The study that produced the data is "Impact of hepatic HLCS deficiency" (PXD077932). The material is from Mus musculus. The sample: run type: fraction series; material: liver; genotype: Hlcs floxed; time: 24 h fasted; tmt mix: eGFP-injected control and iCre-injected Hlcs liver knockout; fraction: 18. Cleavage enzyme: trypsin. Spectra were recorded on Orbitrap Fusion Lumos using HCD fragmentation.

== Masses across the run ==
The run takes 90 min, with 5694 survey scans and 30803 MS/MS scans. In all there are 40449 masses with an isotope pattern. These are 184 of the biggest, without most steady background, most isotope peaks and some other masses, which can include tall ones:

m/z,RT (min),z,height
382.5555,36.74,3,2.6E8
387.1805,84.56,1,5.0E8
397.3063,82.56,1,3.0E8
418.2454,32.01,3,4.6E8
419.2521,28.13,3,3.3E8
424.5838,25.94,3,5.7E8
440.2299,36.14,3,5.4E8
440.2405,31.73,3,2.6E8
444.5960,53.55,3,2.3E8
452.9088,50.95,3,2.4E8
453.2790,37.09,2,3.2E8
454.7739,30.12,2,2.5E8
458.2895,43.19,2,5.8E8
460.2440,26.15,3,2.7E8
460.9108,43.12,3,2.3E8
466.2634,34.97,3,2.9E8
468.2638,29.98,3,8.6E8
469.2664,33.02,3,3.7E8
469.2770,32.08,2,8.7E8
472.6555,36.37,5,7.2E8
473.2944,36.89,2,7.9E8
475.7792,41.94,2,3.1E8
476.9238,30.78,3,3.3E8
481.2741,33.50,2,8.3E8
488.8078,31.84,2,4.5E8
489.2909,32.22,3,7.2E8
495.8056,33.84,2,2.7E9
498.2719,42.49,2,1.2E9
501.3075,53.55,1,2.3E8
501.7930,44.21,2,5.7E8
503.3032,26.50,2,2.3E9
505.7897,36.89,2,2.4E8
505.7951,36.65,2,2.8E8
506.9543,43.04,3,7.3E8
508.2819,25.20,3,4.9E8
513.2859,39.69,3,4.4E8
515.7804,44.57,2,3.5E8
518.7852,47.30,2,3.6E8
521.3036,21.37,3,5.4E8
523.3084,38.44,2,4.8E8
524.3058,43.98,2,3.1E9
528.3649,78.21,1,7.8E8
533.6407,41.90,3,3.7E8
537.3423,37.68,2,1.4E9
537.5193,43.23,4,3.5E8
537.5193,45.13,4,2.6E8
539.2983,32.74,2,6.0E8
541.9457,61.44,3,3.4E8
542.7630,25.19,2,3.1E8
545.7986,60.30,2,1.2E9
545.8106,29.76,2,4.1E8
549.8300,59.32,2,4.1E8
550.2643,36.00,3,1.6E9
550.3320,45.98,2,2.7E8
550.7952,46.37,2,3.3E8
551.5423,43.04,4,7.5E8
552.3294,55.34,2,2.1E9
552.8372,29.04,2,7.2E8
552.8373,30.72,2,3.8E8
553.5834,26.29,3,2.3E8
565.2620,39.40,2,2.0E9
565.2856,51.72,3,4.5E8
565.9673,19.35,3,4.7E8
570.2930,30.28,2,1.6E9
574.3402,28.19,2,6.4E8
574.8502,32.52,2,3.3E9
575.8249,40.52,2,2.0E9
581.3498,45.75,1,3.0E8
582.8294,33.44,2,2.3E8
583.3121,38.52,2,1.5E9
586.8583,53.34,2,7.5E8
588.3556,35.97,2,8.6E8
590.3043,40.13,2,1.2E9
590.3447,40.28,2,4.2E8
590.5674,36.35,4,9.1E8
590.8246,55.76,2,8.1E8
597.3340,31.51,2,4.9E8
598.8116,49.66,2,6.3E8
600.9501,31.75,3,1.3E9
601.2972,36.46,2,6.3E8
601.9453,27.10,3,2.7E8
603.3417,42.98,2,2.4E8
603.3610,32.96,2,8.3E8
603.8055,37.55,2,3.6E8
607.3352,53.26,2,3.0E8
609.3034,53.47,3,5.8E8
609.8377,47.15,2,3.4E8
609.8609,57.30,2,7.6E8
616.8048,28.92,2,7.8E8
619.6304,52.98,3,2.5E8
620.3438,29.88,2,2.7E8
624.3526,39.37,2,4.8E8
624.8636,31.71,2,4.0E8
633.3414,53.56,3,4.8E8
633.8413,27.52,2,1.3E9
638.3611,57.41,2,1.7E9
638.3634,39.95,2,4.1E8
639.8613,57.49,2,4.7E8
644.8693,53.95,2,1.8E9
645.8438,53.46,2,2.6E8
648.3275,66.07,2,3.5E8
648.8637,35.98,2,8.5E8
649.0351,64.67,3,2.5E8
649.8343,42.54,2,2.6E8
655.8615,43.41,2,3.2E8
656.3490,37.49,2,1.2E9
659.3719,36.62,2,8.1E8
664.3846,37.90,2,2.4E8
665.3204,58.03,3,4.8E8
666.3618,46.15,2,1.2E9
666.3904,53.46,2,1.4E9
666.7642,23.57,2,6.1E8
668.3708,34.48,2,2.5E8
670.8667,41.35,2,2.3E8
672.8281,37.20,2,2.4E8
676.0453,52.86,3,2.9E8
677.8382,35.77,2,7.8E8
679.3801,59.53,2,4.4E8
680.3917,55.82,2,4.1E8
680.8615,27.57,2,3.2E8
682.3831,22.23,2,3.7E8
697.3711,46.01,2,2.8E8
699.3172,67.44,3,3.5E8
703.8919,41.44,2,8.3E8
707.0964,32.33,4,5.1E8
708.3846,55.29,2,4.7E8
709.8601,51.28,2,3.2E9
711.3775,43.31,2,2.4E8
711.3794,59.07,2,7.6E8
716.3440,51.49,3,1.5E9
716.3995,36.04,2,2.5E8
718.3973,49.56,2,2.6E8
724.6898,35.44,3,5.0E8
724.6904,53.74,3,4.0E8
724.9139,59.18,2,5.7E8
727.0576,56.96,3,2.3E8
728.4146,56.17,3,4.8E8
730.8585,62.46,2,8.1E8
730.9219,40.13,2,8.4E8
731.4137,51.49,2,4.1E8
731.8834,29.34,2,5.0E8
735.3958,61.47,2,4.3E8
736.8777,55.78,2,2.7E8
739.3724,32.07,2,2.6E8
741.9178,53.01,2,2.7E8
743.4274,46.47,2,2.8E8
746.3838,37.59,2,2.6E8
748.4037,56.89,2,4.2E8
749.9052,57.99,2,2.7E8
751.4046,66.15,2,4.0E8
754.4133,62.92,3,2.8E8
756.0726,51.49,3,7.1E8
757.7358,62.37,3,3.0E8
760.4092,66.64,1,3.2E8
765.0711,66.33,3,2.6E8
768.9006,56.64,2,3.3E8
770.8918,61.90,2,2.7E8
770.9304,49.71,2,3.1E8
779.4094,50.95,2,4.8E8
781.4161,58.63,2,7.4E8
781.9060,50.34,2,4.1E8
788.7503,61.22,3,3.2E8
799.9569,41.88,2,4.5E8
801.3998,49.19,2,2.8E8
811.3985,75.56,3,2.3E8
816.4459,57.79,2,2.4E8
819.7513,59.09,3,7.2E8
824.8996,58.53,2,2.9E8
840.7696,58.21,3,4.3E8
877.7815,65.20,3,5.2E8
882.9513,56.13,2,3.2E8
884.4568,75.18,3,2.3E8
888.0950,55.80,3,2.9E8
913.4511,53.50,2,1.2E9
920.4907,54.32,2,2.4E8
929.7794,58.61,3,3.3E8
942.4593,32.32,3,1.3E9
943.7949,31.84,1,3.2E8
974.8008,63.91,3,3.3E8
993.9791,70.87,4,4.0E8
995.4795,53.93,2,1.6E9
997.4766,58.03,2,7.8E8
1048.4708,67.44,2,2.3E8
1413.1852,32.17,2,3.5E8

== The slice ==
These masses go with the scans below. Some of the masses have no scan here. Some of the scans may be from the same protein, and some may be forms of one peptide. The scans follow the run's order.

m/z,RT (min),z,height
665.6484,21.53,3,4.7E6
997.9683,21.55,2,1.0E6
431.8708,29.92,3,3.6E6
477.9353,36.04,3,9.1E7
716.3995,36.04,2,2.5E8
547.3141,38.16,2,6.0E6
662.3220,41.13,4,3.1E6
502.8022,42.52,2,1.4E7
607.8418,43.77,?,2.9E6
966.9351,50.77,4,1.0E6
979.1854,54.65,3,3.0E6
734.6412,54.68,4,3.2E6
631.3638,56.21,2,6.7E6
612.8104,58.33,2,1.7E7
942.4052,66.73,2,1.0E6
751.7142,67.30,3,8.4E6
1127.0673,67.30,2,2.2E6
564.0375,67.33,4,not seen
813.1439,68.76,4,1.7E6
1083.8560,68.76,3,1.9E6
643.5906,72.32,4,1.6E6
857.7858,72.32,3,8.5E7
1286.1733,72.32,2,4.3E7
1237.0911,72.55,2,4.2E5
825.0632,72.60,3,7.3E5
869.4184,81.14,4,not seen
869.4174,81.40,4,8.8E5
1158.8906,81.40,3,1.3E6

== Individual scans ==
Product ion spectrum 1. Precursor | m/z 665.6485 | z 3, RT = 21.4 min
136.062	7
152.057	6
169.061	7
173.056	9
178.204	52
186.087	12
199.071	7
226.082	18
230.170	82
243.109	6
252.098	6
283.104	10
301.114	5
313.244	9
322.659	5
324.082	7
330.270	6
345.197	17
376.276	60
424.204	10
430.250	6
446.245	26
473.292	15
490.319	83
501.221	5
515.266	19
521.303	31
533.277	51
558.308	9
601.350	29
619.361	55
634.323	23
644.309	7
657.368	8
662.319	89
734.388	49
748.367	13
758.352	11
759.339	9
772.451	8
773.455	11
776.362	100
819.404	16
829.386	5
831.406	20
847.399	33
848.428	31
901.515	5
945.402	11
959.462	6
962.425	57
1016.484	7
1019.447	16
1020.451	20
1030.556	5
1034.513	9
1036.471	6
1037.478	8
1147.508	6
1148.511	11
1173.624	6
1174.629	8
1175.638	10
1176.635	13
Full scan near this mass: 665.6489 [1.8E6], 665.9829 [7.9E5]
Sequences that fit: {"(tmt)-DTSENADGQNDENK(tmt)": 0.99}
Identified fragments:
mz,ion
173.056,int(DG)
186.087,int(NA)
230.170,whole tag
243.109,int(QN)
301.114,int(NAD)
345.197,b1
376.276,y1
446.245,b2
473.292,y2-NH3
490.319,y2
515.266,b3-H2O
533.277,b3
601.350,y3-H2O
619.361,y3
634.323,a4
644.309,b4-H2O
662.319,b4
734.388,y4
748.367,a5
758.352,b5-H2O
759.339,b5-NH3
776.362,b5
819.404,a6
829.386,b6-H2O
831.406,y5-NH3
847.399,b6
848.428,y5
945.402,b7-NH3
959.462,y6-NH3
962.425,b7
1016.484,y7-NH3
1019.447,b8
1020.451,b8 M+1
1147.508,b9

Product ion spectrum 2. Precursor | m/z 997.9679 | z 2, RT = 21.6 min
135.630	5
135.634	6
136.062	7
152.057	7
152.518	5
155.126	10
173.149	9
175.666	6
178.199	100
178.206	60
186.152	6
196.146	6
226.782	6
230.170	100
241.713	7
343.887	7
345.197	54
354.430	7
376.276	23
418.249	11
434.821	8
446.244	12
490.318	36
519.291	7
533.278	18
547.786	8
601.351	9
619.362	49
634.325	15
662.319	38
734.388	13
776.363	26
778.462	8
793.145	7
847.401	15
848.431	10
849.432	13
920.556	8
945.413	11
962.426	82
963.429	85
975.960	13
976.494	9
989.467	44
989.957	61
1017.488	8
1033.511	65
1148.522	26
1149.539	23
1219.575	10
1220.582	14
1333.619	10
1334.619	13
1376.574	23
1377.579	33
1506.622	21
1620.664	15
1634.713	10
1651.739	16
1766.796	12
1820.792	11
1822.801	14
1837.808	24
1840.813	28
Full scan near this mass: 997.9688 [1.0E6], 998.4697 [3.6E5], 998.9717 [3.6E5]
The same neutral mass as scan 1, in a different charge state and at about the same time. Shared peaks include scan 1's b5, b6, b7, y1, y2, y3, y4 and y5.
Sequences that fit: {"(tmt)-DTSENADGQNDENK(tmt)": 0.99}
Identified fragments:
mz,ion
230.170,whole tag
345.197,b1
376.276,y1
418.249,a2
446.244,b2
490.318,y2
533.278,b3
601.351,y3-H2O
619.362,y3
634.325,a4
662.319,b4
734.388,y4
776.363,b5
847.401,b6
848.431,y5
962.426,b7
963.429,b7 M+1
976.494,y6
1033.511,y7
1219.575,y9
1220.582,y9 M+1
1333.619,y10
1334.619,y10 M+1
1376.574,b11
1377.579,b11 M+1

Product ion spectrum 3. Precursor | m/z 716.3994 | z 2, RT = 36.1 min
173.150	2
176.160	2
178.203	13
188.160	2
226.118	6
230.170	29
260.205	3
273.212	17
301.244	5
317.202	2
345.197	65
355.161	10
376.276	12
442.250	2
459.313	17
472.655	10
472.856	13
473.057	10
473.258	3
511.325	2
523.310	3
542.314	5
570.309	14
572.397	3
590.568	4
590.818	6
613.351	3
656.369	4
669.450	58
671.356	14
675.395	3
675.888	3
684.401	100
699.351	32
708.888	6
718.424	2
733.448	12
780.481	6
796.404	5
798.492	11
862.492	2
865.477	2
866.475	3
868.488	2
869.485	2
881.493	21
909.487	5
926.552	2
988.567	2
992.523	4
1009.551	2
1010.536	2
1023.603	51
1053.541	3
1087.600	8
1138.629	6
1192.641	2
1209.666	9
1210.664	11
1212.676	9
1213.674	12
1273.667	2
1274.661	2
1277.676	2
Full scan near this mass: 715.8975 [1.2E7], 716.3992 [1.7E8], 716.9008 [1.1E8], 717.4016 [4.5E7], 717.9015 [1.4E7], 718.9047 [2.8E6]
Sequences that fit: {"(tmt)-DPQEPIM(ox)K(tmt)": 0.99}
Identified fragments:
mz,ion
230.170,whole tag
317.202,a1
345.197,b1
355.161,int(PQE)
376.276,y1
442.250,b2
459.313,y2-CH4SO
523.310,y2
542.314,a3
570.309,b3
572.397,y3-CH4SO
669.450,y4-CH4SO
671.356,a4
684.401,precursor-CH4SO++
699.351,b4
733.448,y4
796.404,b5
798.492,y5-CH4SO
862.492,y5
881.493,a6
909.487,b6
926.552,y6-CH4SO
992.523,b7-CH4SO
1023.603,y7-CH4SO
1087.600,y7

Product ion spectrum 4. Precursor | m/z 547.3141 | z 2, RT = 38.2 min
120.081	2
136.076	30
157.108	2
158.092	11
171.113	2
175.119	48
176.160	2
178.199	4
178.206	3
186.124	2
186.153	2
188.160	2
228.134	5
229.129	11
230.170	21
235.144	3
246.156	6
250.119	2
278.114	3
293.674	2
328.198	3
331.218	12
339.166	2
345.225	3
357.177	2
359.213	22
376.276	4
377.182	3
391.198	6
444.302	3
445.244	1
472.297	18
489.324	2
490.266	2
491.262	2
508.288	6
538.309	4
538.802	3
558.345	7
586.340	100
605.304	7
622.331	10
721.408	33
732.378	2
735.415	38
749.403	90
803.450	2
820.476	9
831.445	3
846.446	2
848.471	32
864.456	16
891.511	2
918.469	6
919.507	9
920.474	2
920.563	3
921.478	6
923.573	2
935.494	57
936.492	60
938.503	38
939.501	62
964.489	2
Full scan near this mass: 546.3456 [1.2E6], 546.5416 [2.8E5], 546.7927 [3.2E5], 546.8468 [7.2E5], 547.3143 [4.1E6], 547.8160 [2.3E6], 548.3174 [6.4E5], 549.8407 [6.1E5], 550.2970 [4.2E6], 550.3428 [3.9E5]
Sequences that fit: {"(tmt)-ELNYVAR": 0.99}
Identified fragments:
mz,ion
136.076,Imm-Y
157.108,y1-H2O
158.092,y1-NH3
171.113,int(VA)
175.119,y1
228.134,int(LN)
229.129,y2-NH3
230.170,whole tag
246.156,y2
250.119,int(NY-CO)
278.114,int(NY)
328.198,y3-NH3
331.218,a1
345.225,y3
359.213,b1
377.182,int(NYV)
391.198,int(LNY)
444.302,a2
472.297,b2
490.266,int(LNYV)
491.262,y4-NH3
508.288,y4
538.309,precursor-H2O++
538.802,precursor-NH3++
558.345,a3
586.340,b3
605.304,y5-NH3
622.331,y5
721.408,a4
732.378,b4-NH3
735.415,y6
749.403,b4
820.476,a5
831.445,b5-NH3
848.471,b5
891.511,a6
919.507,b6

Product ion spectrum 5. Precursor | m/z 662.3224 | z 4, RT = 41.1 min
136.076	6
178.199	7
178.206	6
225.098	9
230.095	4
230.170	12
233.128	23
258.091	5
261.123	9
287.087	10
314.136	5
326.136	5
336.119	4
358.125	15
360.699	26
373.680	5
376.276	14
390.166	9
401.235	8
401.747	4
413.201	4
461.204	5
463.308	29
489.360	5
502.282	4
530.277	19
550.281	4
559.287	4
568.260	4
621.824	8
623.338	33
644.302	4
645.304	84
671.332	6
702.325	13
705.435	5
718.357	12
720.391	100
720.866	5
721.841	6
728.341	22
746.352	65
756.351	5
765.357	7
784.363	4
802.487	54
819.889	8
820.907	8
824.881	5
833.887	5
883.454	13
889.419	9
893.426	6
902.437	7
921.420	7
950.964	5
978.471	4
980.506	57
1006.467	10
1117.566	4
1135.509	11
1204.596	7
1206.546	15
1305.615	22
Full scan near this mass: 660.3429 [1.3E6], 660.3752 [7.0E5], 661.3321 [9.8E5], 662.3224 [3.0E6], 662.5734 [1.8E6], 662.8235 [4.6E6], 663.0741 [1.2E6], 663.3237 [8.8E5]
Sequences that fit: {"(tmt)-GNEDTPYEAVHSHPYPC(cam)SK(tmt)": 0.99}
Identified fragments:
mz,ion
136.076,Imm-Y
225.098,int(HS)
230.095,int(PC(cam)-CO)
230.170,whole tag
233.128,int(PY-CO)
258.091,int(PC(cam))
261.123,int(PY)
314.136,int(DTP)
360.699,y4++
376.276,y1
390.166,int(PYE)
401.235,b2
461.204,int(PYEA)
463.308,y2
502.282,a3
530.277,b3
550.281,y7-H2O++
559.287,y7++
623.338,y3
645.304,b4
671.332,y9++
718.357,a5
720.391,y4
720.866,y10++
721.841,b11++
728.341,b5-H2O
746.352,b5
756.351,b12-H2O++
765.357,b12++
820.907,y12++
824.881,b13-H2O++
833.887,b13++
883.454,y5
893.426,y13-H2O++
902.437,y13++
950.964,y14++
978.471,a7
980.506,y6
1006.467,b7
1117.566,y7
1135.509,b8
1204.596,y8
1206.546,b9
1305.615,b10

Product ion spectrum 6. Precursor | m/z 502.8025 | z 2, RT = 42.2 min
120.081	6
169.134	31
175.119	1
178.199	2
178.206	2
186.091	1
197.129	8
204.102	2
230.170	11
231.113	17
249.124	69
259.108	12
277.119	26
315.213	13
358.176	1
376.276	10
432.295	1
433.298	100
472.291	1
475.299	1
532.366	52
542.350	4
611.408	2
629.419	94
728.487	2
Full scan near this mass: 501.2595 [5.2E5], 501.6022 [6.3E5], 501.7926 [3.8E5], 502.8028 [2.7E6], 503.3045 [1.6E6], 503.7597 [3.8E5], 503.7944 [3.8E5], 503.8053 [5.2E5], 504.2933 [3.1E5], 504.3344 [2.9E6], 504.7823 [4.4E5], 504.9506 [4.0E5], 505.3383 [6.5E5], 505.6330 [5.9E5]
Sequences that fit: {"EFVPVGK(tmt)": 0.99}
Identified fragments:
mz,ion
120.081,Imm-F
169.134,int(VP-CO)
197.129,int(VP)
230.170,whole tag
249.124,a2
259.108,b2-H2O
277.119,b2
315.213,y4++
358.176,b3-H2O
376.276,y1
433.298,y2
532.366,y3
611.408,y4-H2O
629.419,y4
728.487,y5

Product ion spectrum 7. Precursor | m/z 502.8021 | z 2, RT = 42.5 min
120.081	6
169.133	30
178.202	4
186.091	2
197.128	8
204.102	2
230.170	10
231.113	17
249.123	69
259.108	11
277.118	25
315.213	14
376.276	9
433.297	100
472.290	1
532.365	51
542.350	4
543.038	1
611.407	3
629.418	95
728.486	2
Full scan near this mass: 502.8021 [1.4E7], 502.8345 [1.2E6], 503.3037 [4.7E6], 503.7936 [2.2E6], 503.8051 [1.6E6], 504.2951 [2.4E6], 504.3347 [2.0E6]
Same precursor as scan 6 and at about the same time. Recurring here: scan 6's b2, y1, y2, y3, y4, y4++ and y5.
Sequences that fit: {"EFVPVGK(tmt)": 0.99}
Identified fragments:
mz,ion
120.081,Imm-F
169.133,int(VP-CO)
197.128,int(VP)
230.170,whole tag
249.123,a2
259.108,b2-H2O
277.118,b2
315.213,y4++
376.276,y1
433.297,y2
532.365,y3
611.407,y4-H2O
629.418,y4
728.486,y5

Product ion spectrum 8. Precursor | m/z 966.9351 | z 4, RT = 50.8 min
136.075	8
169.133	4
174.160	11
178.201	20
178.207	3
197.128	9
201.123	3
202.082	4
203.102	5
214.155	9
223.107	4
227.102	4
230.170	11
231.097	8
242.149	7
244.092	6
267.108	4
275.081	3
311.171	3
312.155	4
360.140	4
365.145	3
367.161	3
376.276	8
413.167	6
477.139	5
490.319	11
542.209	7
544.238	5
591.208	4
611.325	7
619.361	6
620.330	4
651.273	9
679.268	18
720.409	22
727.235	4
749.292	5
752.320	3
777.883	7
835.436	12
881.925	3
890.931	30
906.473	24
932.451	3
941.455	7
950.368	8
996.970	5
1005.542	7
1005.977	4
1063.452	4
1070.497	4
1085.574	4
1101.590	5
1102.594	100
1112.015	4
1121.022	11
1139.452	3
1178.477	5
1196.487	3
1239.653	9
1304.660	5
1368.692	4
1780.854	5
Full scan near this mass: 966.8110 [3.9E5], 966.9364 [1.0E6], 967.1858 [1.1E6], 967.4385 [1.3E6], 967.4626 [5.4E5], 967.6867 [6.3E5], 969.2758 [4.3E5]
Sequences that fit: {"QISYNC(cam)SDLDQSNVTEETPEGEEHPVADTENK(tmt)": 0.99}
Identified fragments:
mz,ion
136.075,Imm-Y
169.133,int(PV-CO)
197.128,int(PV)
201.123,int(IS)
202.082,int(SN)
203.102,int(TE-CO)
214.155,a2
227.102,int(PE)
230.170,whole tag
231.097,int(TE)
242.149,b2
244.092,int(DQ)
267.108,int(EH)
275.081,int(NC(cam))
311.171,b3-H2O
312.155,b3-NH3
360.140,int(TEE)
365.145,int(SYN)
376.276,y1
413.167,int(PEGE)
477.139,int(NC(cam)SD)
490.319,y2
542.209,int(PEGEE)
611.325,y9-H2O++
619.361,y3
620.330,y9++
679.268,int(PEGEEH)
720.409,y4
749.292,b6-NH3
777.883,y12++
835.436,y5
881.925,y14-H2O++
890.931,y14++
906.473,y6
932.451,y15-H2O++
941.455,y15++
950.368,b8-H2O
996.970,y16-H2O++
1005.542,y7
1005.977,y16++
1063.452,b9-H2O
1070.497,y17++
1085.574,y8-NH3
1102.594,y8
1112.015,y18-H2O++
1121.022,y18++
1178.477,b10-H2O
1196.487,b10
1239.653,y9
1368.692,y10
1780.854,y14

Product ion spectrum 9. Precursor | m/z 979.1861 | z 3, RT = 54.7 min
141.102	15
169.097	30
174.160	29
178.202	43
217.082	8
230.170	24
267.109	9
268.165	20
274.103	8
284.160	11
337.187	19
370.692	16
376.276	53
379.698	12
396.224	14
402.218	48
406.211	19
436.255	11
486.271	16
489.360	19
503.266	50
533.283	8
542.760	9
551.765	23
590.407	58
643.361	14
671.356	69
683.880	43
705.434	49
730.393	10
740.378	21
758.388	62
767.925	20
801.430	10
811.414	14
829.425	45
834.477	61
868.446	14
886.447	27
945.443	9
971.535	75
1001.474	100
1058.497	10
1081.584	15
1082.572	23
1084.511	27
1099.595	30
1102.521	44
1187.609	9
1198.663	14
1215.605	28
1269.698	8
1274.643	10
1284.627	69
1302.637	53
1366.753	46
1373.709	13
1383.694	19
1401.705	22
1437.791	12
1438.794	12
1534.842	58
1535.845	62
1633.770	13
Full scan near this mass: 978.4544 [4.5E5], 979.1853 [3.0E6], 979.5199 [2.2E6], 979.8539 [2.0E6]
Sequences that fit: {"(tmt)-GDTPASAGDTLSVPAPAVQHEDTIK(tmt)": 0.99}
Identified fragments:
mz,ion
141.102,int(PA-CO)
169.097,int(PA)
217.082,int(DT)
230.170,whole tag
267.109,int(HE)
268.165,int(VPA)
274.103,int(GDT)
284.160,int(SVP)
337.187,int(PAPA)
376.276,y1
396.224,int(PAVQ)
402.218,b2
436.255,int(PAPAV)
486.271,y6++
489.360,y2
503.266,b3
533.283,int(PAVQH)
590.407,y3
643.361,a5
671.356,b5
683.880,y10++
705.434,y4
730.393,a6
740.378,b6-H2O
758.388,b6
767.925,y12++
801.430,a7
811.414,b7-H2O
829.425,b7
834.477,y5
886.447,b8
971.535,y6
1001.474,b9
1081.584,y7-H2O
1082.572,y7-NH3
1084.511,b10-H2O
1099.595,y7
1102.521,b10
1187.609,a11
1198.663,y8
1215.605,b11
1269.698,y9
1274.643,a12
1284.627,b12-H2O
1302.637,b12
1366.753,y10
1373.709,a13
1383.694,b13-H2O
1401.705,b13
1437.791,y11
1438.794,y11 M+1
1534.842,y12
1535.845,y12 M+1

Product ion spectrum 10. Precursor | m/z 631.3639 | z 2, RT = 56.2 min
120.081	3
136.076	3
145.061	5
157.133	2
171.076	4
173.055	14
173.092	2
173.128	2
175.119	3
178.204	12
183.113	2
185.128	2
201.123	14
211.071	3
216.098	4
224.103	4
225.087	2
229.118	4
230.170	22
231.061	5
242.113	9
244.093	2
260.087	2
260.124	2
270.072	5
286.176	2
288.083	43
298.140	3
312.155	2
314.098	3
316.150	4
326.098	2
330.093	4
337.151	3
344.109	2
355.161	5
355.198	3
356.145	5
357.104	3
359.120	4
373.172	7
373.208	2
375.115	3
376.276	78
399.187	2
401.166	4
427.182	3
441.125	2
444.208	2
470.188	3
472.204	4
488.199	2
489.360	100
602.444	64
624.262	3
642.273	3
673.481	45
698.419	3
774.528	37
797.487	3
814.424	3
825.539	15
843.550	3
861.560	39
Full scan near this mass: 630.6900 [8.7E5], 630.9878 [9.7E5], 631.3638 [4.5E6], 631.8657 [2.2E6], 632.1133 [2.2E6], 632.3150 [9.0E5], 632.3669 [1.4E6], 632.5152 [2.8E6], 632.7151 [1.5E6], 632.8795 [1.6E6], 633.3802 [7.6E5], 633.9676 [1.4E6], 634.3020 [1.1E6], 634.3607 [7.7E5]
Sequences that fit: {"GDDLSTAILK(tmt)": 0.99}
Identified fragments:
mz,ion
145.061,a2
157.133,int(AI-CO)
173.055,b2
173.092,int(TA)
173.128,int(LS-CO)
183.113,int(LS-H2O)
185.128,int(AI)
201.123,int(LS)
229.118,int(DL)
230.170,whole tag
231.061,int(DD)
242.113,int(STA-H2O)
260.087,a3
260.124,int(STA)
270.072,b3-H2O
286.176,int(TAI)
288.083,b3
298.140,int(DLS-H2O)
316.150,int(DLS)
373.172,a4
373.208,int(LSTA)
376.276,y1
401.166,b4
470.188,b5-H2O
488.199,b5
489.360,y2
602.444,y3
642.273,b7-H2O
673.481,y4
774.528,y5
843.550,y6-H2O
861.560,y6

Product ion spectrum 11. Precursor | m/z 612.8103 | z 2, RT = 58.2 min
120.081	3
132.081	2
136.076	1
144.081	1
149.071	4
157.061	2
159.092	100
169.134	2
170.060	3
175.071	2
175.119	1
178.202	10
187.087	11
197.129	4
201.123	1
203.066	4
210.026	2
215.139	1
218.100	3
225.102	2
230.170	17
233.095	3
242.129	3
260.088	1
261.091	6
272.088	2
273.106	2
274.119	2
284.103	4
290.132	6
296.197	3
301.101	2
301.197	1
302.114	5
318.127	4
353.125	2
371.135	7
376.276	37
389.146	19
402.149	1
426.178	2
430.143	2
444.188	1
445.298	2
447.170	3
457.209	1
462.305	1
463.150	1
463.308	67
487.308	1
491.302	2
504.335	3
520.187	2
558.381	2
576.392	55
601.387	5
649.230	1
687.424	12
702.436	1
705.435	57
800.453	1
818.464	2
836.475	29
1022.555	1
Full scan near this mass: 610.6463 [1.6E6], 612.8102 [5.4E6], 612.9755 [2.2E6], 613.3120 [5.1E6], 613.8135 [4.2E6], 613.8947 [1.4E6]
Sequences that fit: {"SDWMELSK(tmt)": 0.99}
Identified fragments:
mz,ion
159.092,Imm-W
175.071,a2
201.123,int(LS)
203.066,b2
230.170,whole tag
233.095,int(ME-CO)
261.091,int(ME)
274.119,int(DW-CO)
290.132,int(WM-CO)
302.114,int(DW)
318.127,int(WM)
371.135,b3-H2O
376.276,y1
389.146,b3
445.298,y2-H2O
447.170,int(WME)
463.308,y2
520.187,b4
558.381,y3-H2O
576.392,y3
649.230,b5
687.424,y4-H2O
705.435,y4
818.464,y5-H2O
836.475,y5
1022.555,y6

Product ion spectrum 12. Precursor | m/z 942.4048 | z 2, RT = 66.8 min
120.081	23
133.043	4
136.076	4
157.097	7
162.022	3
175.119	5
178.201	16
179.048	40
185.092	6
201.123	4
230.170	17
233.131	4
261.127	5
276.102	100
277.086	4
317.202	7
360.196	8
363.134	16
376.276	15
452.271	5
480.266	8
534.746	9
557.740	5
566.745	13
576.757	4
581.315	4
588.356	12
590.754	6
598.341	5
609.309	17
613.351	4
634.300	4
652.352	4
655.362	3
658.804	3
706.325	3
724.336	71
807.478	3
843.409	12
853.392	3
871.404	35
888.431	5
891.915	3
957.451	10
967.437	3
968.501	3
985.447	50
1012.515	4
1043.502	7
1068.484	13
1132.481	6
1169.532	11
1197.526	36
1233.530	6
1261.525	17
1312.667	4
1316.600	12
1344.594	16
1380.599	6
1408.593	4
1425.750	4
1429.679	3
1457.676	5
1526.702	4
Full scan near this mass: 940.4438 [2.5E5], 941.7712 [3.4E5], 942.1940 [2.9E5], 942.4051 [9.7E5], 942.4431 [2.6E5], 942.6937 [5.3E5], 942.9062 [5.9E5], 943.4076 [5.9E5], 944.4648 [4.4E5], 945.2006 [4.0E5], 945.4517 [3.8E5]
Sequences that fit: {"(tmt)-SYEDFNM(ox)EFLSPC(cam)": 0.99}
Identified fragments:
mz,ion
120.081,Imm-F
133.043,Imm-C(cam)
136.076,Imm-Y
157.097,int(SP-CO)
179.048,y1
185.092,int(SP)
201.123,int(LS)
230.170,whole tag
276.102,y2
277.086,int(M(ox)E)
317.202,b1
363.134,y3
452.271,a2
480.266,b2
581.315,a3
609.309,b3
706.325,b4-H2O
724.336,b4
843.409,a5
853.392,b5-H2O
871.404,b5
957.451,a6
967.437,b6-H2O
985.447,b6
1068.484,b7-CH4SO
1132.481,b7
1197.526,b8-CH4SO
1233.530,a8
1261.525,b8
1344.594,b9-CH4SO
1380.599,a9
1408.593,b9
1457.676,b10-CH4SO

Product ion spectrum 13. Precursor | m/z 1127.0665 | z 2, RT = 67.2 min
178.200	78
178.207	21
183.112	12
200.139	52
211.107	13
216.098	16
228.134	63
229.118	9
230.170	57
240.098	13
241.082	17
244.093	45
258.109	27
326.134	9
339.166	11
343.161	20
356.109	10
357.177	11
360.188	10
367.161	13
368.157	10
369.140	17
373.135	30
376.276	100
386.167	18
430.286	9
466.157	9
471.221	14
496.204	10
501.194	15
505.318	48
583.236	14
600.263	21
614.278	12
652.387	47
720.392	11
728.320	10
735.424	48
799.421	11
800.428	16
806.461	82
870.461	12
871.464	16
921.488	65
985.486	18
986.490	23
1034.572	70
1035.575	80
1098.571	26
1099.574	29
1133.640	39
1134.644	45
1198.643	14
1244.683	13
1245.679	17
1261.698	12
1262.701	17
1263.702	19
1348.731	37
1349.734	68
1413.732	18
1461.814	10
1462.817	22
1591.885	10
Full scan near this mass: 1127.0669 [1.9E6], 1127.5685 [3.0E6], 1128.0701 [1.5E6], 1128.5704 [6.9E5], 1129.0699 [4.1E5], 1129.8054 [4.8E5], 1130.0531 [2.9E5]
Sequences that fit: {"NLDQEQLSQVLDAM(ox)FEK(tmt)": 0.99}
Identified fragments:
mz,ion
200.139,a2
211.107,b2-NH3
228.134,b2
230.170,whole tag
326.134,b3-NH3
343.161,b3
357.177,int(LDQ)
368.157,int(QEQ-H2O)
373.135,int(DQE)
376.276,y1
386.167,int(QEQ)
471.221,b4
501.194,int(DQEQ)
505.318,y2
583.236,b5-NH3
600.263,b5
652.387,y3
728.320,b6
735.424,y4-CH4SO
799.421,y4
806.461,y5-CH4SO
870.461,y5
921.488,y6-CH4SO
985.486,y6
1034.572,y7-CH4SO
1035.575,y7-CH4SO M+1
1098.571,y7
1099.574,y7 M+1
1133.640,y8-CH4SO
1134.644,y8-CH4SO M+1
1261.698,y9-CH4SO
1262.701,y9-CH4SO M+1
1263.702,y9-CH4SO M+2
1348.731,y10-CH4SO
1461.814,y11-CH4SO

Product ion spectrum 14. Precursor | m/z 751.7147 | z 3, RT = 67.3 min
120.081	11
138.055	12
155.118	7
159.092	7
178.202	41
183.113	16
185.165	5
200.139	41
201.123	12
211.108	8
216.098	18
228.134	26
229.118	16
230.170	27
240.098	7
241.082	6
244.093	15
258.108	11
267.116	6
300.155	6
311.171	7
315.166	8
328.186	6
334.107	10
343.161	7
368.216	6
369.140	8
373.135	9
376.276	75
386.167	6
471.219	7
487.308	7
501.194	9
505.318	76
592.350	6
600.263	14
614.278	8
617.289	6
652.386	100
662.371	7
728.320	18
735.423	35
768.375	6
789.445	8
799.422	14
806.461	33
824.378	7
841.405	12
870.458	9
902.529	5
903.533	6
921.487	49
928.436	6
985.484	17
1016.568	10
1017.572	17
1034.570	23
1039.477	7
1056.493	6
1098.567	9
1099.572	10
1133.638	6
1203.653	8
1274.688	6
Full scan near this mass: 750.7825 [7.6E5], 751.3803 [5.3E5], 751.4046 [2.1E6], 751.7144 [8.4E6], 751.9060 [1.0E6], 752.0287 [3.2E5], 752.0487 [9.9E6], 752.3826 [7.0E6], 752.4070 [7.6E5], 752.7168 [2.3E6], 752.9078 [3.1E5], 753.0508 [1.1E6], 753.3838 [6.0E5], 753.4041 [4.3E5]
The same neutral mass as scan 13, in a different charge state and at about the same time. Shared peaks include that scan's b6, y1, y2, y3, y4, y5, y6 and y7.
Sequences that fit: {"NLDQEQLSQVLDAM(ox)FEK(tmt)": 0.99}
Identified fragments:
mz,ion
120.081,Imm-F
183.113,int(LS-H2O)
200.139,a2
201.123,int(LS)
211.108,b2-NH3
216.098,int(SQ)
228.134,b2
229.118,int(LD)
230.170,whole tag
240.098,int(QE-H2O)
244.093,int(DQ)
258.108,int(QE)
300.155,int(LDA)
315.166,a3
328.186,int(VLD)
334.107,int(DAM(ox))
343.161,b3
373.135,int(DQE)
376.276,y1
386.167,int(QEQ)
471.219,b4
487.308,y2-H2O
501.194,int(DQEQ)
505.318,y2
600.263,b5
652.386,y3
728.320,b6
735.423,y4-CH4SO
799.422,y4
806.461,y5-CH4SO
824.378,b7-NH3
841.405,b7
870.458,y5
921.487,y6-CH4SO
928.436,b8
985.484,y6
1034.570,y7-CH4SO
1039.477,b9-NH3
1056.493,b9
1098.567,y7
1099.572,y7 M+1
1133.638,y8-CH4SO

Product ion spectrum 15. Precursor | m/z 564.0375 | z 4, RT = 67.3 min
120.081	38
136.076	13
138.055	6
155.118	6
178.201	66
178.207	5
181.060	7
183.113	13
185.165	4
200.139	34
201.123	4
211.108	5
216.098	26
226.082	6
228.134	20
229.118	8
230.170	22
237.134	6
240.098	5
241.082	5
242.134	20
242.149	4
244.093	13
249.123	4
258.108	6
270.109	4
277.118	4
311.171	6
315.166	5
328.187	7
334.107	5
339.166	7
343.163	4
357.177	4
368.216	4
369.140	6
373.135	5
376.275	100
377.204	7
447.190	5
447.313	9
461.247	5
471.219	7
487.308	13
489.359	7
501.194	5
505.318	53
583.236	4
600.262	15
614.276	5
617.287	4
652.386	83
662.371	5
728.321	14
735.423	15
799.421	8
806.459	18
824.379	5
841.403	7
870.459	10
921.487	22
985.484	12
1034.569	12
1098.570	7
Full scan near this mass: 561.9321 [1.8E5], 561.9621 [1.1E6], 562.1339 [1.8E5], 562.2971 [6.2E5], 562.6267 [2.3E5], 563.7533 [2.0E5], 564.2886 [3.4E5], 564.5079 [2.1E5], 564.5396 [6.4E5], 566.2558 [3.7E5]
The same neutral mass as scan 14, at another charge and at about the same time. The peaks in common include that scan's b7, y1, y2, y3, y4, y5, y6 and y7.
Sequences that fit: {"NLDQEQLSQVLDAM(ox)FEK(tmt)": 0.99}
Identified fragments:
mz,ion
120.081,Imm-F
183.113,int(LS-H2O)
200.139,a2
201.123,int(LS)
211.108,b2-NH3
216.098,int(SQ)
228.134,b2
229.118,int(LD)
230.170,whole tag
240.098,int(QE-H2O)
242.149,int(QL)
244.093,int(DQ)
249.123,int(FE-CO)
258.108,int(QE)
277.118,int(FE)
315.166,a3
328.187,int(VLD)
334.107,int(DAM(ox))
343.163,b3
357.177,int(LDQ)
373.135,int(DQE)
376.275,y1
447.190,int(LDAM(ox))
471.219,b4
487.308,y2-H2O
501.194,int(DQEQ)
505.318,y2
583.236,b5-NH3
600.262,b5
652.386,y3
728.321,b6
735.423,y4-CH4SO
799.421,y4
806.459,y5-CH4SO
824.379,b7-NH3
841.403,b7
870.459,y5
921.487,y6-CH4SO
985.484,y6
1034.569,y7-CH4SO
1098.570,y7

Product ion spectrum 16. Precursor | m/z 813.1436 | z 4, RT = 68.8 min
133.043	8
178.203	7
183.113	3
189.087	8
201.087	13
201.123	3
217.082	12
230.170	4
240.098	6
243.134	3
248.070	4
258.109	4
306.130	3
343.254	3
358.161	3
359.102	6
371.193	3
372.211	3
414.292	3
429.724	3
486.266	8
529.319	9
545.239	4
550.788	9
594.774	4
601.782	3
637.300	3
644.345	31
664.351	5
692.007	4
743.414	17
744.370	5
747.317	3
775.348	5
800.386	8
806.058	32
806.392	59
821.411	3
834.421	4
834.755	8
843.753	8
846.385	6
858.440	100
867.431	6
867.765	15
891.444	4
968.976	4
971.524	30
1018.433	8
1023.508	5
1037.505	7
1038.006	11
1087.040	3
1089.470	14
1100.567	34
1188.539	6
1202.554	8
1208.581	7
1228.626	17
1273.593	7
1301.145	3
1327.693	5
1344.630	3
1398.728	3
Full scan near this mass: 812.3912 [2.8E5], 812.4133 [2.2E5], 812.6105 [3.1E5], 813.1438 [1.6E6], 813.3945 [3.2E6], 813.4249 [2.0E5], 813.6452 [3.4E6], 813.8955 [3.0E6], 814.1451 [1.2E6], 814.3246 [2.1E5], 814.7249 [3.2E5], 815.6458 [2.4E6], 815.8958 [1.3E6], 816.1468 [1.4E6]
Sequences that fit: {"(tmt)-LADDVDLEQVANETHGHVGADLAALC(cam)SEA": 0.99}
Identified fragments:
mz,ion
133.043,Imm-C(cam)
189.087,int(SE-CO)
201.087,y2-H2O
217.082,int(SE)
230.170,whole tag
240.098,int(EQ-H2O)
243.134,int(LE)
248.070,int(C(cam)S)
258.109,int(EQ)
306.130,y3
343.254,b1
358.161,int(DLE)
371.193,int(LEQ)
414.292,b2
529.319,b3
644.345,b4
692.007,b17+++
743.414,b5
806.058,b21+++
806.392,b21+++ M+1
843.753,b22+++
858.440,b6
867.431,b23+++
867.765,b23+++ M+1
968.976,b16++
971.524,b7
1037.505,b17++
1038.006,b17++ M+1
1087.040,b18++
1100.567,b8
1208.581,b21++
1228.626,b9
1327.693,b10
1398.728,b11

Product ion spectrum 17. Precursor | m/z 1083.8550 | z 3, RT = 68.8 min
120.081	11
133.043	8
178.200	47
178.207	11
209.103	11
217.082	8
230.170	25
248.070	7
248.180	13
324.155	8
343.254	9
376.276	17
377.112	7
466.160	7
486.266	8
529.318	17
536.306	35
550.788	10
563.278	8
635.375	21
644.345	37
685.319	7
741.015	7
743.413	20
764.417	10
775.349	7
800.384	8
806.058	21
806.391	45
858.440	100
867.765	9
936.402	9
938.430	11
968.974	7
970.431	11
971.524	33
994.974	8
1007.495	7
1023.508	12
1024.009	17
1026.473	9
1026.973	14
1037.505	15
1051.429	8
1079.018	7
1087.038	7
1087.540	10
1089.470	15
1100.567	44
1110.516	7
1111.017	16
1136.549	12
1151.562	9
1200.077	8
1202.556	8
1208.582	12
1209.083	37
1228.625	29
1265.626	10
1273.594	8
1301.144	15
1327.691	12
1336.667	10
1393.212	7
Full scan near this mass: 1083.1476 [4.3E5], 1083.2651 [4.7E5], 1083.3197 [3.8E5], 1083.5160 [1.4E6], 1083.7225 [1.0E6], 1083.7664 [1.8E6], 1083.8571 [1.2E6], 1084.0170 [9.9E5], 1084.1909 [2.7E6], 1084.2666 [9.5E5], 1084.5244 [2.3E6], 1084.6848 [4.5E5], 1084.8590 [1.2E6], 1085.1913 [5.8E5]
The same neutral mass as scan 16, in a different charge state and at about the same time. Recurring here: that scan's b7, b8, b9, b10, b16++, b17++, b18++ and b21++.
Sequences that fit: {"(tmt)-LADDVDLEQVANETHGHVGADLAALC(cam)SEA": 0.99}
Identified fragments:
mz,ion
133.043,Imm-C(cam)
230.170,whole tag
343.254,b1
377.112,int(C(cam)SE)
466.160,y4
529.318,b3
644.345,b4
743.413,b5
858.440,b6
968.974,b16++
971.524,b7
1037.505,b17++
1087.038,b18++
1087.540,b18++ M+1
1100.567,b8
1200.077,b21-NH3++
1208.582,b21++
1228.625,b9
1327.691,b10

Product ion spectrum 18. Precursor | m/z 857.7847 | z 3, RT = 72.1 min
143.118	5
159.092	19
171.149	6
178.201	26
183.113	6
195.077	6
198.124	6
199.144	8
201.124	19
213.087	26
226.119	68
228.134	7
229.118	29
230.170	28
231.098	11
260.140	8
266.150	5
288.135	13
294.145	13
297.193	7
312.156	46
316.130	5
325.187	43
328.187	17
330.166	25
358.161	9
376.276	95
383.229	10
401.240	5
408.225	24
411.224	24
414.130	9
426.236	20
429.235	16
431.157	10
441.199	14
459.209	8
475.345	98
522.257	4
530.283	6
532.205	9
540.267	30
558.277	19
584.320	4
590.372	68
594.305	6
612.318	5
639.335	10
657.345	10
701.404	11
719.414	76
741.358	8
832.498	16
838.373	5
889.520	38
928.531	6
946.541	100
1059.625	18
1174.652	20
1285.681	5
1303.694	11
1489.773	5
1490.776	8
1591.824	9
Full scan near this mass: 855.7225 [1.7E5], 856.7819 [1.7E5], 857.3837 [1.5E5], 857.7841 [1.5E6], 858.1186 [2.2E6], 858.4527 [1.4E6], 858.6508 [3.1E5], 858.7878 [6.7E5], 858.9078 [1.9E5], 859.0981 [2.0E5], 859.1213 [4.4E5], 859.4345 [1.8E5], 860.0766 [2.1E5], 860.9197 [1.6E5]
Sequences that fit: {"ETVVEVPQVTWEDIGGLEDVK(tmt)": 0.99}
Identified fragments:
mz,ion
159.092,Imm-W
171.149,int(VV-CO)
183.113,int(TV-H2O)
198.124,int(PQ-CO)
199.144,int(VV)
201.124,int(TV)
213.087,b2-H2O
226.119,int(PQ)
228.134,int(QV)
229.118,int(VE)
230.170,whole tag
231.098,b2
260.140,int(TW-CO)
288.135,int(TW)
312.156,b3-H2O
316.130,int(WE)
325.187,int(VPQ)
328.187,int(VVE)
330.166,b3
358.161,int(EDI)
376.276,y1
401.240,a4
411.224,b4-H2O
426.236,int(PQVT)
429.235,b4
431.157,int(WED)
475.345,y2
530.283,a5
532.205,int(TWED)
540.267,b5-H2O
558.277,b5
590.372,y3
612.318,int(PQVTW)
639.335,b6-H2O
657.345,b6
701.404,y4-H2O
719.414,y4
741.358,int(PQVTWE)
832.498,y5
889.520,y6
928.531,y7-H2O
946.541,y7
1059.625,y8
1174.652,y9
1285.681,y10-H2O
1303.694,y10
1489.773,y11
1490.776,y11 M+1

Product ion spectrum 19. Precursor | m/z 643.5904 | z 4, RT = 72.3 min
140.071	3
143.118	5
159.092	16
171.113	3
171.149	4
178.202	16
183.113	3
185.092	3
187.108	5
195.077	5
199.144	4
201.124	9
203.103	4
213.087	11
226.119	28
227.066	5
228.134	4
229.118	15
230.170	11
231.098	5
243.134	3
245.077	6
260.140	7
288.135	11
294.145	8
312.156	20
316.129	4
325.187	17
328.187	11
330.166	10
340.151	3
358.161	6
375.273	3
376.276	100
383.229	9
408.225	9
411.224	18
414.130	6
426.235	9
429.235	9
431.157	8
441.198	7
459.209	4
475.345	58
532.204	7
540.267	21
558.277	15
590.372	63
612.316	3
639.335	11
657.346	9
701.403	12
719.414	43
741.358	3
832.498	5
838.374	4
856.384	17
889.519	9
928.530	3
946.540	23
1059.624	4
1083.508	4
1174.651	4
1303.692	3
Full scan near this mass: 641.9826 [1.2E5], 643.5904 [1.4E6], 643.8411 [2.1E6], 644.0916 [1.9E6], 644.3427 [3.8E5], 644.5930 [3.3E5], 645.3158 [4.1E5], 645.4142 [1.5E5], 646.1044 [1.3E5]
Same neutral mass as scan 18, in a different charge state and at about the same time. Shared peaks include scan 18's y3, y4, y5, y6, y7, y8, y9 and y10.
Sequences that fit: {"ETVVEVPQVTWEDIGGLEDVK(tmt)": 0.99}
Identified fragments:
mz,ion
143.118,int(IG-CO)
159.092,Imm-W
171.113,int(IG)
171.149,int(VV-CO)
183.113,int(TV-H2O)
199.144,int(VV)
201.124,int(TV)
203.103,a2
213.087,b2-H2O
226.119,int(PQ)
227.066,int(ED-H2O)
228.134,int(QV)
229.118,int(VE)
230.170,whole tag
231.098,b2
243.134,int(LE)
245.077,int(ED)
260.140,int(TW-CO)
288.135,int(TW)
312.156,b3-H2O
316.129,int(WE)
325.187,int(VPQ)
328.187,int(VVE)
330.166,b3
340.151,int(EDI-H2O)
358.161,int(EDI)
376.276,y1
411.224,b4-H2O
426.235,int(PQVT)
429.235,b4
431.157,int(WED)
475.345,y2
532.204,int(TWED)
540.267,b5-H2O
558.277,b5
590.372,y3
612.316,int(PQVTW)
639.335,precursor-NH3++++
657.346,b6
701.403,y4-H2O
719.414,y4
741.358,int(PQVTWE)
832.498,y5
889.519,y6
928.530,y7-H2O
946.540,y7
1059.624,y8
1174.651,y9
1303.692,y10

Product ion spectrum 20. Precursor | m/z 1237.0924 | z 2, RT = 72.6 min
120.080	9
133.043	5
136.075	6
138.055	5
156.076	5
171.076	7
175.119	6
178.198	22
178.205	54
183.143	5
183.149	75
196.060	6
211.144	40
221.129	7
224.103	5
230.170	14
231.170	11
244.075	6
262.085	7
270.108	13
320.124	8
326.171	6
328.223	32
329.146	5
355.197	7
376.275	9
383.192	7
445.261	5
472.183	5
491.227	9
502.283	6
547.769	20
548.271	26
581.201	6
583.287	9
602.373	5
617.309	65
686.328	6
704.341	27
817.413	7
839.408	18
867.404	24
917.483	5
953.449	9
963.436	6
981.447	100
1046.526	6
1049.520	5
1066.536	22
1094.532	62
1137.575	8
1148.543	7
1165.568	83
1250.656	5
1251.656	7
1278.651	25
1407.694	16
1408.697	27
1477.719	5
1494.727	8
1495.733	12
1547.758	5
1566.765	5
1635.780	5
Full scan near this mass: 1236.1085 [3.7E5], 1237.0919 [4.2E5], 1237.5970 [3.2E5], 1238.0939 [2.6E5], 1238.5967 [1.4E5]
Sequences that fit: {"(tmt)-GGTGDSYNLAIESAC(cam)TFGDPIV": 0.99}
Identified fragments:
mz,ion
120.080,Imm-F
133.043,Imm-C(cam)
136.075,Imm-Y
183.149,int(PI-CO)
211.144,int(PI)
230.170,whole tag
231.170,y2
244.075,int(C(cam)T-H2O)
262.085,int(C(cam)T)
270.108,int(GDP)
320.124,int(FGD)
326.171,int(DPI)
328.223,y3
383.192,int(GDPI)
445.261,b3
502.283,b4
617.309,b5
686.328,b6-H2O
704.341,b6
839.408,a7
867.404,b7
953.449,a8
963.436,b8-H2O
981.447,b8
1066.536,a9
1094.532,b9
1137.575,a10
1148.543,b10-NH3
1165.568,b10
1250.656,a11
1251.656,a11 M+1
1278.651,b11
1407.694,b12
1408.697,b12 M+1
1494.727,b13
1495.733,b13 M+1
1547.758,b14-H2O

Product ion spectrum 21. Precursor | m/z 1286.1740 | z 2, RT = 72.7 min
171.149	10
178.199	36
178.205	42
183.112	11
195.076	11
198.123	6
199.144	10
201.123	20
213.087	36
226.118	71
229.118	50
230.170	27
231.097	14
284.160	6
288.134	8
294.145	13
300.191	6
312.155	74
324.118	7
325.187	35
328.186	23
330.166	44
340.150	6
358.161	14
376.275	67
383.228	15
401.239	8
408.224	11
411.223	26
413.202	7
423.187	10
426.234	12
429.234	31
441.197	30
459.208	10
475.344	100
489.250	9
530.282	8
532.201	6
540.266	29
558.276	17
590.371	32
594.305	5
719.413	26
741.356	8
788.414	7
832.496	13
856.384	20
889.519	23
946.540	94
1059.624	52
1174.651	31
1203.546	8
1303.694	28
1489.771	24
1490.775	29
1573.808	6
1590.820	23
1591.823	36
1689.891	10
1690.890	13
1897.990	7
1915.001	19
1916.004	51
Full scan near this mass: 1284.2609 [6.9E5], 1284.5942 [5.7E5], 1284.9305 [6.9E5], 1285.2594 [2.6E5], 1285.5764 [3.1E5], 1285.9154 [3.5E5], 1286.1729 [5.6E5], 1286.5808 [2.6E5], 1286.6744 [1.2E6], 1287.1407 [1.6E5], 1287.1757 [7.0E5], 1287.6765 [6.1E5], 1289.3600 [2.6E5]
The same neutral mass as scan 19, in a different charge state and at about the same time. The peaks in common include scan 19's y3, y4, y5, y6, y7, y8, y9 and y10.
Sequences that fit: {"ETVVEVPQVTWEDIGGLEDVK(tmt)": 0.99}
Identified fragments:
mz,ion
171.149,int(VV-CO)
183.112,int(TV-H2O)
198.123,int(PQ-CO)
199.144,int(VV)
201.123,int(TV)
213.087,b2-H2O
226.118,int(PQ)
229.118,int(VE)
230.170,whole tag
231.097,b2
288.134,int(TW)
300.191,int(TVV)
312.155,b3-H2O
325.187,int(VPQ)
328.186,int(VVE)
330.166,b3
340.150,int(EDI-H2O)
358.161,int(EDI)
376.275,y1
401.239,a4
411.223,b4-H2O
426.234,int(PQVT)
429.234,b4
475.344,y2
530.282,a5
532.201,int(TWED)
540.266,b5-H2O
558.276,b5
590.371,y3
719.413,y4
741.356,int(PQVTWE)
832.496,y5
889.519,y6
946.540,y7
1059.624,y8
1174.651,y9
1303.694,y10
1489.771,y11
1490.775,y11 M+1
1590.820,y12
1591.823,y12 M+1
1689.891,y13
1690.890,y13 M+1
1897.990,y15-NH3
1915.001,y15

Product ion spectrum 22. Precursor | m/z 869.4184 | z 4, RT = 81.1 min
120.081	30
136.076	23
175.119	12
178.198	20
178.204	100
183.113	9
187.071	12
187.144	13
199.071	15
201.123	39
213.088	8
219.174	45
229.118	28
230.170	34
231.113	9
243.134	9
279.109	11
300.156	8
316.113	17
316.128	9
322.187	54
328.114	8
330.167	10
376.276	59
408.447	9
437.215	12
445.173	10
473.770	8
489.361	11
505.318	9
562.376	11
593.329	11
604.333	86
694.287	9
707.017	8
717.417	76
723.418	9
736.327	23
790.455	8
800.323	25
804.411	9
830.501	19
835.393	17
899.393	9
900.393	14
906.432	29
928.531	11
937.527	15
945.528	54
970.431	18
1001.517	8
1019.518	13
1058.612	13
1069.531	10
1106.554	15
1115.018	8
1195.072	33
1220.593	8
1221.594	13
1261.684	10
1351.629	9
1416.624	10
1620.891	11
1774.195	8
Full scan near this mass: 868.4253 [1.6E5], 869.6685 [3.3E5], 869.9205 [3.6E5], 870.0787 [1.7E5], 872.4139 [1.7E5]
Sequences that fit: {"K(tmt)MDLIDLEDETIDAEVMNSLAVTM(ox)DDFR": 0.90}
Identified fragments:
mz,ion
120.081,Imm-F
175.119,y1
230.170,whole tag
300.156,int(IDA)
316.113,int(DAE)
322.187,y2
330.167,int(TID)
437.215,y3
604.333,b3
717.417,b4
736.327,y6-CH4SO
800.323,y6
830.501,b5
835.393,y7-CH4SO
899.393,y7
906.432,y8-CH4SO
945.528,b6
970.431,y8
1019.518,y9-CH4SO
1058.612,b7
1106.554,y10-CH4SO
1220.593,y11-CH4SO
1351.629,y12-CH4SO

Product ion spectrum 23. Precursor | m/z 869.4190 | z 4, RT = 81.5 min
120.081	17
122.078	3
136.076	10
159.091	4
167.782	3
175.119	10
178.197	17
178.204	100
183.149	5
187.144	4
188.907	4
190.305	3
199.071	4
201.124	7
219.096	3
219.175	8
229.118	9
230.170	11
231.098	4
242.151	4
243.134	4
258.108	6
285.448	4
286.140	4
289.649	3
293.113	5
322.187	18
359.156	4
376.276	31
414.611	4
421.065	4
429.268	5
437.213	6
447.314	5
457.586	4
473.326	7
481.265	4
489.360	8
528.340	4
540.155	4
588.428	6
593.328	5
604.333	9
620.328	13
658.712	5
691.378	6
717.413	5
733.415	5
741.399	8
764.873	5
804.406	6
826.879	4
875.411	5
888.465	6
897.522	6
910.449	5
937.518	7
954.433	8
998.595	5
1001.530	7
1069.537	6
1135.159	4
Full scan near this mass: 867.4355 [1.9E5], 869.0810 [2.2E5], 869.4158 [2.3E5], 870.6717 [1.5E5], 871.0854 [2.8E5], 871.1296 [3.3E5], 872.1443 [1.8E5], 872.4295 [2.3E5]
Same precursor as scan 22 and at about the same time. A modification may sit on another residue here, which would move the fragments between the two sites. Shared peaks include that scan's y1, y2 and y3.
Sequences that fit: {"(tmt)-KM(ox)DLIDLEDETIDAEVMNSLAVTMDDFR": 0.85, "K(tmt)M(ox)DLIDLEDETIDAEVMNSLAVTMDDFR": 0.05}
Identified fragments for the first candidate:
mz,ion
120.081,Imm-F
175.119,y1
230.170,whole tag
322.187,y2
437.213,y3
481.265,b6++
593.328,b8-H2O++
620.328,b3
733.415,b4
897.522,b6-CH4SO
954.433,y8

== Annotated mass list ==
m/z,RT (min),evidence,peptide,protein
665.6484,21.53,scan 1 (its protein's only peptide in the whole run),(tmt)-DTSENADGQNDENK(tmt),Matr3 (rests on one peptide)
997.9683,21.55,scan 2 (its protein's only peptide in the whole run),(tmt)-DTSENADGQNDENK(tmt),Matr3 (rests on one peptide)
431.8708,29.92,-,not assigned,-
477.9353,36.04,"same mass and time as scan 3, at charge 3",(tmt)-DPQEPIM(ox)K(tmt),Aldh4a1
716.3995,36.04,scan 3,(tmt)-DPQEPIM(ox)K(tmt),Aldh4a1
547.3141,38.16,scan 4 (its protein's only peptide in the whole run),(tmt)-ELNYVAR,Nudt2 (rests on one peptide)
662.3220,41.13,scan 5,(tmt)-GNEDTPYEAVHSHPYPC(cam)SK(tmt),Hsd3b7
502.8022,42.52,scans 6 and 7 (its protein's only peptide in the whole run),EFVPVGK(tmt),Stbd1 (rests on one peptide)
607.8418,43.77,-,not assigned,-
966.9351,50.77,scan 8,QISYNC(cam)SDLDQSNVTEETPEGEEHPVADTENK(tmt),Serbp1
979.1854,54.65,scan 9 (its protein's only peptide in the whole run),(tmt)-GDTPASAGDTLSVPAPAVQHEDTIK(tmt),Immt (rests on one peptide)
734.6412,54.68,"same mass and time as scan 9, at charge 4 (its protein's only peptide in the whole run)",(tmt)-GDTPASAGDTLSVPAPAVQHEDTIK(tmt),Immt (rests on one peptide)
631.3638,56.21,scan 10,GDDLSTAILK(tmt),Vcp
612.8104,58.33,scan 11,SDWMELSK(tmt),Dpyd
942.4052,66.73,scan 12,(tmt)-SYEDFNM(ox)EFLSPC(cam),Hsd3b7
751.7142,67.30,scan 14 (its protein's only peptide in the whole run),NLDQEQLSQVLDAM(ox)FEK(tmt),Prkar2a (rests on one peptide)
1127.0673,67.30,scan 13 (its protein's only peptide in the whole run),NLDQEQLSQVLDAM(ox)FEK(tmt),Prkar2a (rests on one peptide)
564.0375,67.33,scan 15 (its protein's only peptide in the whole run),NLDQEQLSQVLDAM(ox)FEK(tmt),Prkar2a (rests on one peptide)
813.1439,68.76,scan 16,(tmt)-LADDVDLEQVANETHGHVGADLAALC(cam)SEA,Vcp
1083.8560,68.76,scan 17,(tmt)-LADDVDLEQVANETHGHVGADLAALC(cam)SEA,Vcp
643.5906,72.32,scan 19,ETVVEVPQVTWEDIGGLEDVK(tmt),Vcp
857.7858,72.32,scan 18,ETVVEVPQVTWEDIGGLEDVK(tmt),Vcp
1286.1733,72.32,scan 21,ETVVEVPQVTWEDIGGLEDVK(tmt),Vcp
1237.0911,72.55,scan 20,(tmt)-GGTGDSYNLAIESAC(cam)TFGDPIV,Ctsz
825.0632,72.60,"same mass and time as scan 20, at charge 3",(tmt)-GGTGDSYNLAIESAC(cam)TFGDPIV,Ctsz
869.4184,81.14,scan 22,K(tmt)MDLIDLEDETIDAEVMNSLAVTM(ox)DDFR,Vcp
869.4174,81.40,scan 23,(tmt)-KM(ox)DLIDLEDETIDAEVMNSLAVTMDDFR (site uncertain),Vcp
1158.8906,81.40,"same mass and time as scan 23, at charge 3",(tmt)-KM(ox)DLIDLEDETIDAEVMNSLAVTMDDFR (site uncertain),Vcp

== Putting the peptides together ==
- Scans 5 and 12: 2 peptides of 3 beta-hydroxysteroid dehydrogenase type 7 (Hsd3b7, Q9EQC1). These scans cover residues 145-163 and 267-279 of its 369 residues.
- Scans 10, 16, 17, 18, 19, 21, 22 and 23: 4 peptides of Transitional endoplasmic reticulum ATPase (Vcp, Q01853). These scans cover residues 9-18, 390-418, 426-453 and 466-486 of its 806 residues.